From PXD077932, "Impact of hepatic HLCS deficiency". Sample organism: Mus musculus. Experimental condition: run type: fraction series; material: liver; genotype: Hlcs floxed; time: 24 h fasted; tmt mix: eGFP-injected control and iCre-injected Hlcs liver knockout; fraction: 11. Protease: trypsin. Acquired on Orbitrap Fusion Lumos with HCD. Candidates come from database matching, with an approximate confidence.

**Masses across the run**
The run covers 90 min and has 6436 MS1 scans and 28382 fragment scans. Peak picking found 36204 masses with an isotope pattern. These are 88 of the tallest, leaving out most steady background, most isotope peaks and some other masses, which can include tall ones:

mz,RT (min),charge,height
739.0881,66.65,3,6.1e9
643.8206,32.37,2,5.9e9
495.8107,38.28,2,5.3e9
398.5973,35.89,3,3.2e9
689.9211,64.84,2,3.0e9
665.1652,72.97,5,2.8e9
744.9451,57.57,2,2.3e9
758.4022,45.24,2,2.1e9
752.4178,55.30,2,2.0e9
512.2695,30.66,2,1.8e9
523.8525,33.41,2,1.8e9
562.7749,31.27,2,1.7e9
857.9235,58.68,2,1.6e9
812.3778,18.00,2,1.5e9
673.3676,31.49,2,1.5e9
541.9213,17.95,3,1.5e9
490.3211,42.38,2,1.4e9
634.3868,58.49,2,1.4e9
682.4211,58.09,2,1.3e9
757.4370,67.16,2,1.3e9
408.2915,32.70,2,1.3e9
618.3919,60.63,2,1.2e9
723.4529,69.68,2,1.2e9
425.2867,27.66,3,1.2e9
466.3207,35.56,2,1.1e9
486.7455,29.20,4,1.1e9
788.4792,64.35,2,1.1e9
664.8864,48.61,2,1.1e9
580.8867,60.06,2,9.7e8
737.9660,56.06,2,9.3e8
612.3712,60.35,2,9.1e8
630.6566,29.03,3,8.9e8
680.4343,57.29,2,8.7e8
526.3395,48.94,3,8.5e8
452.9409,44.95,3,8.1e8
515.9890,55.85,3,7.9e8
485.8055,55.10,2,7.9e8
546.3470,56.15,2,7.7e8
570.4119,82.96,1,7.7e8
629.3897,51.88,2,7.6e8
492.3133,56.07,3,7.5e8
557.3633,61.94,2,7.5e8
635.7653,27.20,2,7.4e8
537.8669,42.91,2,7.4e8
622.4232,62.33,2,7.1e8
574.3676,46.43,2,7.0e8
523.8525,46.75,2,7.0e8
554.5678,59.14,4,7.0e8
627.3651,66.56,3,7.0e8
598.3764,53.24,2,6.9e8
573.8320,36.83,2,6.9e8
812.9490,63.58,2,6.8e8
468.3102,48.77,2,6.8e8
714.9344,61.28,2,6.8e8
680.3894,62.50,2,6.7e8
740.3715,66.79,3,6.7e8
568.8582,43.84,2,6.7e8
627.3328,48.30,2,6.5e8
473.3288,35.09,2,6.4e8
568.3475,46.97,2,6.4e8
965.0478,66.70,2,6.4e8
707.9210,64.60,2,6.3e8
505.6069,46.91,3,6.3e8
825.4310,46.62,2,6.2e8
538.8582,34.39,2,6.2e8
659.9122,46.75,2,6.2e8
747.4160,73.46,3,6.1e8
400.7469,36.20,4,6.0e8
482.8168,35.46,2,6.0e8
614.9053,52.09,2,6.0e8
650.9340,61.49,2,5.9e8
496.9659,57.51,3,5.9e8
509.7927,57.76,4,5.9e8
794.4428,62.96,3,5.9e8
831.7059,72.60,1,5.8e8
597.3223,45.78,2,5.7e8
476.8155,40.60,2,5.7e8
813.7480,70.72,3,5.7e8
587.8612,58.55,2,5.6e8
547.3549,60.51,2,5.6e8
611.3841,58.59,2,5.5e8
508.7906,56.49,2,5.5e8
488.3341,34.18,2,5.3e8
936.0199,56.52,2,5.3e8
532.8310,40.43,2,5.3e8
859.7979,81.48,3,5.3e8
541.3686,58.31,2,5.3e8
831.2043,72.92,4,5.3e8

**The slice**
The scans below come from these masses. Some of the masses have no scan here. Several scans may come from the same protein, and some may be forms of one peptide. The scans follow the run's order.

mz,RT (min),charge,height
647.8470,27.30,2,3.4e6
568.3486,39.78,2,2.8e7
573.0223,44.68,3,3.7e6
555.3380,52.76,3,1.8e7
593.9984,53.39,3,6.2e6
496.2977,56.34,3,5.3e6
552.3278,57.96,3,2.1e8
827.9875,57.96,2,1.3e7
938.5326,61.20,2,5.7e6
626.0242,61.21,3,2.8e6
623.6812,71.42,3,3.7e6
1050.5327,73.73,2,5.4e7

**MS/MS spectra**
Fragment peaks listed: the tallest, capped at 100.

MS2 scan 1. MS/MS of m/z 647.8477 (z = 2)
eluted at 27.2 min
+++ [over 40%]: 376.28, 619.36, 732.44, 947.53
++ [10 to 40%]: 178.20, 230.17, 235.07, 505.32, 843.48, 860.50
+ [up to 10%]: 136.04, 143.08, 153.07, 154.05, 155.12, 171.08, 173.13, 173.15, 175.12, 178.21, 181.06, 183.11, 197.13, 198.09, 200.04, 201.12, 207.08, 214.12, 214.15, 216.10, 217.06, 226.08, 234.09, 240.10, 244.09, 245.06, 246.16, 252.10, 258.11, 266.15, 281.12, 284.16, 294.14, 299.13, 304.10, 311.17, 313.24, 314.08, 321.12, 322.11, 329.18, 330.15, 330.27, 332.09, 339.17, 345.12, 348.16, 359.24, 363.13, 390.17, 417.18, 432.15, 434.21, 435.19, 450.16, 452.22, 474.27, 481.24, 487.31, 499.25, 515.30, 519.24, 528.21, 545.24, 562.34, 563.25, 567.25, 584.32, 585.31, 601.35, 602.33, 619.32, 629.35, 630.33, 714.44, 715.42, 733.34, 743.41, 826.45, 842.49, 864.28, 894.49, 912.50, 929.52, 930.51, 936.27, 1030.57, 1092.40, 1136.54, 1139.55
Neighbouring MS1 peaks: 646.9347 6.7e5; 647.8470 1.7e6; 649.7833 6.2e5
Peak labels:
619.36  y3
732.44  y4
947.53  y6
376.28  y1
505.32  y2
230.17  whole tag
843.48  y5-NH3
860.50  y5
235.07  SM[+15.9949] internal
602.33  y3-NH3
930.51  y6-NH3
330.15  b3-H2O
487.31  y2-H2O
363.13  M[+15.9949]SQ internal
216.10  SQ internal
929.52  y6-H2O
715.42  y4-NH3
348.16  b3
417.18  b4-H2O
601.35  y3-H2O
201.12  b2
545.24  b5-H2O
217.06  SM[+15.9949]-H2O internal
842.49  y5-H2O
322.11  SM[+15.9949]S internal
563.25  b5
304.10  SM[+15.9949]S-H2O internal
450.16  SM[+15.9949]SQ internal
1030.57  y7-CH4SO
311.17  SQL-H2O internal
329.18  SQL internal
173.13  a2
474.27  y6²⁺
435.19  b4
345.12  M[+15.9949]SQ-H2O internal
284.16  b3-CH4SO
198.09  SQ-H2O internal
714.44  y4-H2O
207.08  SM[+15.9949]-CO internal
499.25  b5-CH4SO
244.09  NE internal
226.08  NE-H2O internal
183.11  b2-H2O
Sequence: LSM[+15.9949]SQLNEK[+229.1629] (prob. 99%)

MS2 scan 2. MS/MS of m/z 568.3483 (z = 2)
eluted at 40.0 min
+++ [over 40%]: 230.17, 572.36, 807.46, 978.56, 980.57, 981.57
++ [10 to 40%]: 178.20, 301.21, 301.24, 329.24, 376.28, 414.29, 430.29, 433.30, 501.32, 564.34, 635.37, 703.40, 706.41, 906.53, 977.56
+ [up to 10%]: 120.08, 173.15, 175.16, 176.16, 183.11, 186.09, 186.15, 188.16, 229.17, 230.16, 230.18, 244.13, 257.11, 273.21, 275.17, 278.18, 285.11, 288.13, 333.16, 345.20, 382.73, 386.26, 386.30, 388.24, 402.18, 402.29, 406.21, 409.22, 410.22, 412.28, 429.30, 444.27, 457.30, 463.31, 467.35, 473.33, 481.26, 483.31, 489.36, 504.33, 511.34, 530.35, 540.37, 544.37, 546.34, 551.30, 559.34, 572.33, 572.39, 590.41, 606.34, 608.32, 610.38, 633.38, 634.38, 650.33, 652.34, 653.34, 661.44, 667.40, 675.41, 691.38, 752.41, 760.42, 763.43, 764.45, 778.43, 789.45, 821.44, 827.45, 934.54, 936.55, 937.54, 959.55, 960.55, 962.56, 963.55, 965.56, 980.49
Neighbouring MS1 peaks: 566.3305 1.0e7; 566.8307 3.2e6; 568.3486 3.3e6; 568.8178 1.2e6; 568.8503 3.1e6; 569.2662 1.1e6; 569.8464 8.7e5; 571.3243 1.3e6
Peak labels:
230.17  whole tag
807.46  y6
572.36  b4
329.24  b1
301.24  a1
433.30  y2
635.37  y4
564.34  y3
706.41  y5
501.32  b3
430.29  b2
376.28  y1
703.40  b5
760.42  b6
473.33  a3
544.37  a4
559.34  precursor-H2O²⁺
483.31  b3-H2O
675.41  a5
789.45  y6-H2O
412.28  b2-H2O
402.29  a2
244.13  TAA internal
345.20  y5-NH3²⁺
Sequence: [+229.1629]-VTAAMGK[+229.1629] (prob. 99%)

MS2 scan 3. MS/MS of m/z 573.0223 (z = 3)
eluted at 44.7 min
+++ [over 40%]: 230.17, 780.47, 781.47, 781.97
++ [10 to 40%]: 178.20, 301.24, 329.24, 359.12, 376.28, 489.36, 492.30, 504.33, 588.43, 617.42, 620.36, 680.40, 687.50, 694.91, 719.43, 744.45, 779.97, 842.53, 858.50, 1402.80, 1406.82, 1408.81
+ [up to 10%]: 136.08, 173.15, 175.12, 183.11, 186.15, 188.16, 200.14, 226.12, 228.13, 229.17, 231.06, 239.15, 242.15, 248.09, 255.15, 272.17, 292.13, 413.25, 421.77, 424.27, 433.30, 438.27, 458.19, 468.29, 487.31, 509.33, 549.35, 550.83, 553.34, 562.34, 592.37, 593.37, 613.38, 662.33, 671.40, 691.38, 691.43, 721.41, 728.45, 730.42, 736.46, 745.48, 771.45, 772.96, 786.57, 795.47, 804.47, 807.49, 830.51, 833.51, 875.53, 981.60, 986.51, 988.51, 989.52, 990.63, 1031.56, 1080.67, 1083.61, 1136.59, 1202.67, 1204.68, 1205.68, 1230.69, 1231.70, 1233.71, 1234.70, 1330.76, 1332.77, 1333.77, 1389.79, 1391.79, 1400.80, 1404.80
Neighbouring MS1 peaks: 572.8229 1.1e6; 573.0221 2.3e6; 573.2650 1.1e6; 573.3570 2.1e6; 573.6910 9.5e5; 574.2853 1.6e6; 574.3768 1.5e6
Peak labels:
230.17  whole tag
842.53  y5
376.28  y1
694.91  y9²⁺
620.36  b3
858.50  b5-NH3
617.42  y3
492.30  b2
504.33  y2
329.24  b1
301.24  a1
719.43  b4
438.27  b5²⁺
981.60  y6-NH3
728.45  y4-NH3
421.77  y5²⁺
549.35  y7²⁺
745.48  y4
671.40  b9²⁺
136.08  immonium Y
1083.61  b7-NH3
487.31  y2-NH3
613.38  y8²⁺
592.37  a3
550.83  b7²⁺
1080.67  y7-NH3
691.43  a4
875.53  b5
413.25  y5-NH3²⁺
Sequence: [+229.1629]-VYQVRPQLQK[+229.1629] (prob. 99%)

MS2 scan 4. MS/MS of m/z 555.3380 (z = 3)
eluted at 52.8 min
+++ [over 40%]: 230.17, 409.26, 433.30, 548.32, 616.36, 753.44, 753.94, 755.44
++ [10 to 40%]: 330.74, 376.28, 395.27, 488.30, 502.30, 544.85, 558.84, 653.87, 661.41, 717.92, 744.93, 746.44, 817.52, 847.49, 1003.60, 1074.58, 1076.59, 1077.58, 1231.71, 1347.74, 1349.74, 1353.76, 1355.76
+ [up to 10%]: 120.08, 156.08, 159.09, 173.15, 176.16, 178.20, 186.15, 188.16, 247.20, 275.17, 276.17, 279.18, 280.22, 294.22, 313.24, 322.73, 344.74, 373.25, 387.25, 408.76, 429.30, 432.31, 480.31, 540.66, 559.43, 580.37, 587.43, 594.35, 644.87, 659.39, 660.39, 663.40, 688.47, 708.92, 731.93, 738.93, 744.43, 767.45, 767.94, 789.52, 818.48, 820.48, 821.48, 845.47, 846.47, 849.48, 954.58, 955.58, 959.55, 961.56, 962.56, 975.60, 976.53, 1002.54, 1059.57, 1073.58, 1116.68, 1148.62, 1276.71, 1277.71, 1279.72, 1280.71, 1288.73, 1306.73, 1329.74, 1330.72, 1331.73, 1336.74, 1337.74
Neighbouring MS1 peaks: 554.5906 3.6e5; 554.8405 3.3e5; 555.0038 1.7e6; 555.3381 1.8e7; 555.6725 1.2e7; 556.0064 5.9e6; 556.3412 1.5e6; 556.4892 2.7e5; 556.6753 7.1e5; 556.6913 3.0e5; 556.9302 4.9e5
Peak labels:
433.30  y2
409.26  b3²⁺
616.36  b6²⁺
548.32  y3
230.17  whole tag
661.41  y4
847.49  y5
502.30  b4²⁺
1077.58  y7
817.52  b3
558.84  b5²⁺
1231.71  b6
1003.60  b4
376.28  y1
976.53  y6
294.22  b1²⁺
587.43  b1
159.09  immonium W
975.60  a4
1116.68  b5
344.74  b2²⁺
789.52  a3
688.47  b2
1059.57  y7-H2O
644.87  b7²⁺
1288.73  b7
559.43  a1
Sequence: [+229.1629]-K[+229.1629]TEWLDGK[+229.1629] (prob. 99%)

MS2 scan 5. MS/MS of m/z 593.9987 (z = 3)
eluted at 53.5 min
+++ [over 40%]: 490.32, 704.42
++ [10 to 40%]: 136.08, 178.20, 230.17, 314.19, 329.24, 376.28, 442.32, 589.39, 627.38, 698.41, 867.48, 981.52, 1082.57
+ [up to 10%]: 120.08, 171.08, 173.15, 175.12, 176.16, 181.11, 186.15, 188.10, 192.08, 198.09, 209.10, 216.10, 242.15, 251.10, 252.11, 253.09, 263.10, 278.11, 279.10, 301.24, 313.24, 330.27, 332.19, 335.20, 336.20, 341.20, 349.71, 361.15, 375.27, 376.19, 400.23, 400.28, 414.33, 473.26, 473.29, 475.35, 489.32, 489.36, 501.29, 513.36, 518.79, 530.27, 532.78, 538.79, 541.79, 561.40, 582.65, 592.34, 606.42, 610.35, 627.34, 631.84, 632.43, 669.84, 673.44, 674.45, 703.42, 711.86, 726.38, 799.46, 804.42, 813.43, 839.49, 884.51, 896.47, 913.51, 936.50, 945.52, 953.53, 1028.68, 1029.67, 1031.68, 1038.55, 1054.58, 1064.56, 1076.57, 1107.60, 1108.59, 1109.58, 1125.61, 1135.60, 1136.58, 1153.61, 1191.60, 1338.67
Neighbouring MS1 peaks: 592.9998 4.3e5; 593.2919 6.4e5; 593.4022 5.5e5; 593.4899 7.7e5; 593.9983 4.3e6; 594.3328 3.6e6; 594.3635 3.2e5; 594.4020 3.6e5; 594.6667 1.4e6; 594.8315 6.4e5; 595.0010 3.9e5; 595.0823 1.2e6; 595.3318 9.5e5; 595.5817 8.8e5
Peak labels:
704.42  b4
490.32  y2
627.38  y3
230.17  whole tag
867.48  b5
981.52  b6
136.08  immonium Y
376.28  y1
314.19  y3²⁺
442.32  b2
329.24  b1
698.41  y4
589.39  b3
1082.57  b7
301.24  a1
1064.56  b7-H2O
1153.61  b8
799.46  y5
473.29  y2-NH3
839.49  a5
953.53  a6
198.09  NT-H2O internal
1135.60  b8-H2O
120.08  immonium F
252.11  HN internal
278.11  YN internal
209.10  AH internal
1054.58  a7
349.71  y4²⁺
913.51  y6
1136.58  b8-NH3
538.79  y7²⁺
561.40  a3
251.10  DY-CO internal
1191.60  y8
1125.61  a8
414.33  a2
376.19  IFD internal
1338.67  y9
181.11  AH-CO internal
669.84  y9²⁺
400.23  y5²⁺
263.10  FD internal
610.35  y3-NH3
1076.57  y7
726.38  y10²⁺
279.10  DY internal
216.10  NT internal
530.27  y7-NH3²⁺
188.10  NT-CO internal
341.20  y4-NH3²⁺
896.47  y6-NH3
Sequence: [+229.1629]-VIFDYNTAHNK[+229.1629] (prob. 99%)

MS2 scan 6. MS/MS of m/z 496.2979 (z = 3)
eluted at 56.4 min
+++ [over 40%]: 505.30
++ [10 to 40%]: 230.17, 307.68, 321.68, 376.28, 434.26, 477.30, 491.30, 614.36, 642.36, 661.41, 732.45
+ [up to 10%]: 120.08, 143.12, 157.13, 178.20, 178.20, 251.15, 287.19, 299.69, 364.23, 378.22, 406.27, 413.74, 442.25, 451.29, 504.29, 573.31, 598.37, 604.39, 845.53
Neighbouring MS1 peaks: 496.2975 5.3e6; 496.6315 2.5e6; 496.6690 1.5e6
Peak labels:
505.30  b3
732.45  y5
321.68  b4²⁺
376.28  y1
642.36  b4
661.41  y4
434.26  b2
477.30  a3
491.30  y2
230.17  whole tag
614.36  a4
406.27  a2
845.53  y6
604.39  y3
378.22  b5²⁺
287.19  b1
120.08  immonium F
413.74  b6²⁺
442.25  b7²⁺
251.15  HL internal
Sequence: [+229.1629]-GFAHLAGLDK[+229.1629] (prob. 99%)

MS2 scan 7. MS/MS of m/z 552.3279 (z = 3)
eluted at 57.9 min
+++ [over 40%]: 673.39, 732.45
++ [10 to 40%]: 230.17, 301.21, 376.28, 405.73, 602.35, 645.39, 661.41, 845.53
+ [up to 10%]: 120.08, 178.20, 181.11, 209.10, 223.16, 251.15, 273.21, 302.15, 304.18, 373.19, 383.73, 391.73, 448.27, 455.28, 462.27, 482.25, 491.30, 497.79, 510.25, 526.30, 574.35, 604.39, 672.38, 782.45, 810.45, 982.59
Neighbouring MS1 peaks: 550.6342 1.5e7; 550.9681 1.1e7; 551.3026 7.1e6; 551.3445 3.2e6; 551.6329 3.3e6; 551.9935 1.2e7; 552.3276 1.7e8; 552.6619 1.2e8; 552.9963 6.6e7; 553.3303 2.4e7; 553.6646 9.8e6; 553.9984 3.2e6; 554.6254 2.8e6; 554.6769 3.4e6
Against scan 6, this peptide measures about 168.09 Da heavier. Shared peaks include that scan's y1, y2, y3, y4, y5 and y6. Moved by the same mass, divided by the ion's charge: that scan's b1 to 455.28 (b3 here), b2 to 602.35 (b4 here), b3 to 673.39 (b5 here), b4 to 810.45 (b6 here), b4²⁺ to 405.73 (b6²⁺ here).
Peak labels:
673.39  b5
732.45  y5
602.35  b4
661.41  y4
376.28  y1
405.73  b6²⁺
645.39  a5
845.53  y6
301.21  b1
230.17  whole tag
491.30  y2
574.35  a4
455.28  b3
810.45  b6
604.39  y3
462.27  b7²⁺
273.21  a1
223.16  HL-CO internal
251.15  HL internal
782.45  a6
497.79  b8²⁺
120.08  immonium F
526.30  b9²⁺
181.11  AH-CO internal
302.15  PGF internal
209.10  AH internal
510.25  PGFAH internal
982.59  y7
373.19  PGFA internal
Sequence: [+229.1629]-APGFAHLAGLDK[+229.1629] (prob. 99%)

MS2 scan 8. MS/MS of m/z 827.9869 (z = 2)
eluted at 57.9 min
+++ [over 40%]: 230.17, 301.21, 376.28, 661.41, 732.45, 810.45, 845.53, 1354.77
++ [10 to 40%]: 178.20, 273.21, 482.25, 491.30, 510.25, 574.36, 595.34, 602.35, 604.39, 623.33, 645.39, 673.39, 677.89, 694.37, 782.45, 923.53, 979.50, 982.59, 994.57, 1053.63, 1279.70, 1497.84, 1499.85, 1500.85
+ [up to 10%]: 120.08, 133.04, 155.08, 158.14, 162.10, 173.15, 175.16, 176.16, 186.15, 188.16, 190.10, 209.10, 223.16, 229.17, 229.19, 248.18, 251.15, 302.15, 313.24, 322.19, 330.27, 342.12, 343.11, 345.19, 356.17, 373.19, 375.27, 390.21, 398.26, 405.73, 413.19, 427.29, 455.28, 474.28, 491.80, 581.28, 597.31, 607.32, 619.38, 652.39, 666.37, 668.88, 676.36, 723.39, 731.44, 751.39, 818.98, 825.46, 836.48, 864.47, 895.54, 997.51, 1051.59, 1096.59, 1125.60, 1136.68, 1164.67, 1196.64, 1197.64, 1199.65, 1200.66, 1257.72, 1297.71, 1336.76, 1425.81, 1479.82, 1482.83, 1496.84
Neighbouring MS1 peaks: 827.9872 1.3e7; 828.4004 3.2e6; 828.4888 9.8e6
Same neutral mass as scan 7, at another charge and at about the same time. Recurring here: that scan's b6²⁺, y1, y2, y3, y4, y5, y6 and y7.
Peak labels:
230.17  whole tag
732.45  y5
376.28  y1
301.21  b1
845.53  y6
1354.77  y11
661.41  y4
810.45  b6
273.21  a1
982.59  y7
673.39  b5
510.25  PGFAH internal
602.35  b4
677.89  y11²⁺
923.53  b7
623.33  PGFAHL internal
574.36  a4
782.45  a6
491.30  y2
1279.70  b11
1053.63  y8
994.57  b8
645.39  a5
604.39  y3
455.28  b3
302.15  PGF internal
1051.59  b9
373.19  PGFA internal
251.15  HL internal
1257.72  y10
895.54  a7
322.19  AHL internal
1164.67  b10
155.08  PG internal
491.80  y7²⁺
209.10  AH internal
405.73  b6²⁺
398.26  b2
223.16  HL-CO internal
1336.76  y11-H2O
1136.68  a10
120.08  immonium F
356.17  FAH internal
413.19  GFAH internal
668.88  y11-H2O²⁺
818.98  precursor-H2O²⁺
427.29  a3
474.28  y2-NH3
Sequence: [+229.1629]-APGFAHLAGLDK[+229.1629] (prob. 99%)

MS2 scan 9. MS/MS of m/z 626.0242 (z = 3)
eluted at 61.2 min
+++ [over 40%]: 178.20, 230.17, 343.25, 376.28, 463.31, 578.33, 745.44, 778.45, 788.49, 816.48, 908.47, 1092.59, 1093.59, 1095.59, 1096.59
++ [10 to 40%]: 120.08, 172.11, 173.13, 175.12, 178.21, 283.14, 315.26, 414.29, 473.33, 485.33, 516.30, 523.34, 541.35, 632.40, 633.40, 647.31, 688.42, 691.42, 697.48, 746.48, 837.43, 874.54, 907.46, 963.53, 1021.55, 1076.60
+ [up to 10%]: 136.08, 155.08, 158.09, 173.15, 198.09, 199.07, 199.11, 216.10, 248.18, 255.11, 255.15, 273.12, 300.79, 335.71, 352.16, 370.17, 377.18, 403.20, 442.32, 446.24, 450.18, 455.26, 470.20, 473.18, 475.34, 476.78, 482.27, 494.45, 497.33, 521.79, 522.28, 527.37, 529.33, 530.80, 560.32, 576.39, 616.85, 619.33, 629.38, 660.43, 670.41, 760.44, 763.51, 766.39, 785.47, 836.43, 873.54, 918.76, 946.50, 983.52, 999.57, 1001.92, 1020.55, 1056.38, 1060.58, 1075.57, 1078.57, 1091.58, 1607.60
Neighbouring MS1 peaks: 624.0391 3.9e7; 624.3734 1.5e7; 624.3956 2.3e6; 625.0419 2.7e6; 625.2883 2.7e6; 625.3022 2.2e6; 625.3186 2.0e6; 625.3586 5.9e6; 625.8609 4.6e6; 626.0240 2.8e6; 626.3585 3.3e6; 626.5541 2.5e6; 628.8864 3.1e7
Peak labels:
816.48  b6
230.17  whole tag
578.33  y3
745.44  b5
343.25  b1
463.31  y2
788.49  a6
778.45  y5
376.28  y1
315.26  a1
691.42  y4
283.14  PGQ internal
963.53  y7
541.35  b3
120.08  immonium F
688.42  b4
523.34  b3-H2O
370.17  PGQS internal
155.08  PG internal
946.50  y7-NH3
1060.58  y8
522.28  y8-NH3²⁺
216.10  QS internal
760.44  y5-H2O
660.43  a4
560.32  y3-H2O
521.79  y8-H2O²⁺
198.09  QS-H2O internal
670.41  b4-H2O
530.80  y8²⁺
377.18  TFGA internal
403.20  PTFG internal
273.12  GQS internal
482.27  y7²⁺
199.11  PT internal
255.11  GQS-H2O internal
Sequence: [+229.1629]-LPTFGAPGQSLDSK[+229.1629] (prob. 99%)

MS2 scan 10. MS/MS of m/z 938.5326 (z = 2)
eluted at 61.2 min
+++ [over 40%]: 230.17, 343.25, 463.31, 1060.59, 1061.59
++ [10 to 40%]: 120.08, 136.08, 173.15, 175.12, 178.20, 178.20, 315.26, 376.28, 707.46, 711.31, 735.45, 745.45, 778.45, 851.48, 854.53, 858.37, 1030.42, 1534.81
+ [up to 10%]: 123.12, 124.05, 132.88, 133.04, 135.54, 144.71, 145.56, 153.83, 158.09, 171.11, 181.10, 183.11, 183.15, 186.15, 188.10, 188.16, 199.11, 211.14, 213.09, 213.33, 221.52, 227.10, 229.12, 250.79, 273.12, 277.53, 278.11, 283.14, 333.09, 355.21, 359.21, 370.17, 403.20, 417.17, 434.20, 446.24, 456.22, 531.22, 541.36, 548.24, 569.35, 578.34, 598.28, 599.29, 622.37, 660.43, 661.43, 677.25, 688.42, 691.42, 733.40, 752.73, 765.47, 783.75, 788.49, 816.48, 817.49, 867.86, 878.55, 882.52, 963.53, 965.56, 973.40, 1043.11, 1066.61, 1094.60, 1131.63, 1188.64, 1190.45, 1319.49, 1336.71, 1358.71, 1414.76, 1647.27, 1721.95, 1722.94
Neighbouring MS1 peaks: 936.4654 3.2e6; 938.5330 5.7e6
The same neutral mass as scan 9, in a different charge state and at about the same time. The peaks in common include scan 9's b6, y1, y2, y3, y4, y5, y7 and y8.
Peak labels:
230.17  whole tag
1061.59  y8 isotope
343.25  b1
1060.59  y8
463.31  y2
315.26  a1
120.08  immonium F
376.28  y1
778.45  y5
745.45  b5
1188.64  y10
788.49  a6
578.34  y3
283.14  PGQ internal
1131.63  y9
541.36  b3
816.48  b6
403.20  PTFG internal
963.53  y7
660.43  a4
691.42  y4
598.28  PGQSLD internal
688.42  b4
370.17  PGQS internal
273.12  GQS internal
Sequence: [+229.1629]-LPTFGAPGQSLDSK[+229.1629] (prob. 99%)

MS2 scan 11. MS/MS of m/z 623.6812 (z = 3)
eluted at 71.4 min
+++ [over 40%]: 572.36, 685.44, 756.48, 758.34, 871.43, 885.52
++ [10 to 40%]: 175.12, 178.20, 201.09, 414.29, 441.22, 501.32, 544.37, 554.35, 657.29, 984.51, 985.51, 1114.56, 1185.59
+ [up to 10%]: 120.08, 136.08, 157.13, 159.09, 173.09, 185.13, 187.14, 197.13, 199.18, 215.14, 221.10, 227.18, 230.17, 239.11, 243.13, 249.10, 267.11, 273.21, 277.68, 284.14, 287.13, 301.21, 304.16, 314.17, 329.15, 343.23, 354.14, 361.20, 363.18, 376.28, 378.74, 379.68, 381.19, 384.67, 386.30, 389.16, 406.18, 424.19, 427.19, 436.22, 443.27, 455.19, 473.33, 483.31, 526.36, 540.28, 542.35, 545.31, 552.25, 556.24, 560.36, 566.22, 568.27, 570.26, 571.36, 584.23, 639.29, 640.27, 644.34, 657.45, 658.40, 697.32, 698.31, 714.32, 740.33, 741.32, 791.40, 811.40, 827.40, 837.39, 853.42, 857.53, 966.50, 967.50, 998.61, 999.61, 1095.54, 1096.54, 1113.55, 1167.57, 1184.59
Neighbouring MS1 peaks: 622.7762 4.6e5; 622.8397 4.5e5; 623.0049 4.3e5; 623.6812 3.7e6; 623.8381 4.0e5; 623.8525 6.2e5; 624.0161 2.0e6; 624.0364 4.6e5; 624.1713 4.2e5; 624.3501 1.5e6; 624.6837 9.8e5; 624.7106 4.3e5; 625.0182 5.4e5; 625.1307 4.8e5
Peak labels:
572.36  b4
685.44  b5
885.52  b7
758.34  y6
756.48  b6
871.43  y7
501.32  b3
657.29  y5
985.51  y8 isotope
441.22  y3
175.12  y1
984.51  y8
414.29  b2
201.09  AE internal
1114.56  y9 isotope
554.35  b4-H2O
544.37  a4
230.17  whole tag
1113.55  y9
301.21  b1
657.45  a5
570.26  y4
424.19  y3-NH3
1184.59  y10
998.61  b8
483.31  b3-H2O
267.11  EH internal
857.53  a7
853.42  y7-H2O
741.32  y6-NH3
304.16  y2
473.33  a3
215.14  LT internal
199.18  LL-CO internal
455.19  TSEH internal
249.10  EH-H2O internal
740.33  y6-H2O
640.27  y5-NH3
329.15  y5²⁺
273.21  a1
379.68  y6²⁺
314.17  IAE internal
243.13  EL internal
197.13  LT-H2O internal
1167.57  y10-NH3
173.09  AE-CO internal
386.30  a2
1095.54  y9-H2O
354.14  SEH internal
639.29  y5-H2O
239.11  EH-CO internal
157.13  AI-CO internal
966.50  y8-H2O
287.13  y2-NH3
185.13  AI internal
227.18  LL internal
436.22  y7²⁺
187.14  LT-CO internal
552.25  y4-H2O
Sequence: [+229.1629]-ALSAIAELLTSEHER (prob. 99%)

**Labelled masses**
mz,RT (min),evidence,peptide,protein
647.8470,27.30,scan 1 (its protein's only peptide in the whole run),LSM[+15.9949]SQLNEK[+229.1629],Dhx9 (rests on one peptide)
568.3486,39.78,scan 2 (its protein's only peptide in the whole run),[+229.1629]-VTAAMGK[+229.1629],Rpl27 (rests on one peptide)
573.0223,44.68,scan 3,[+229.1629]-VYQVRPQLQK[+229.1629],Trim25
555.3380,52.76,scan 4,[+229.1629]-K[+229.1629]TEWLDGK[+229.1629],Ppia
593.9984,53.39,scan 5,[+229.1629]-VIFDYNTAHNK[+229.1629],Trim25
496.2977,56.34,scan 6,[+229.1629]-GFAHLAGLDK[+229.1629],Ndufs2
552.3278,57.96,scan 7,[+229.1629]-APGFAHLAGLDK[+229.1629],Ndufs2
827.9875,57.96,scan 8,[+229.1629]-APGFAHLAGLDK[+229.1629],Ndufs2
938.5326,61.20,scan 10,[+229.1629]-LPTFGAPGQSLDSK[+229.1629],Trim25
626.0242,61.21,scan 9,[+229.1629]-LPTFGAPGQSLDSK[+229.1629],Trim25
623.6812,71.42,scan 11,[+229.1629]-ALSAIAELLTSEHER,Ctnnd1
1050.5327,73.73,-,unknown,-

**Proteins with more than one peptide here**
- Scans 3, 5, 9 and 10: 3 peptides of E3 ubiquitin/ISG15 ligase TRIM25 (Trim25, Q61510). These scans cover residues 56-65, 408-421 and 464-474 of its 634 residues.
- Scans 6, 7 and 8: 2 peptides of NADH dehydrogenase [ubiquinone] iron-sulfur protein 2, mitochondrial (Ndufs2, Q91WD5). These scans cover residues 426-437 of its 463 residues.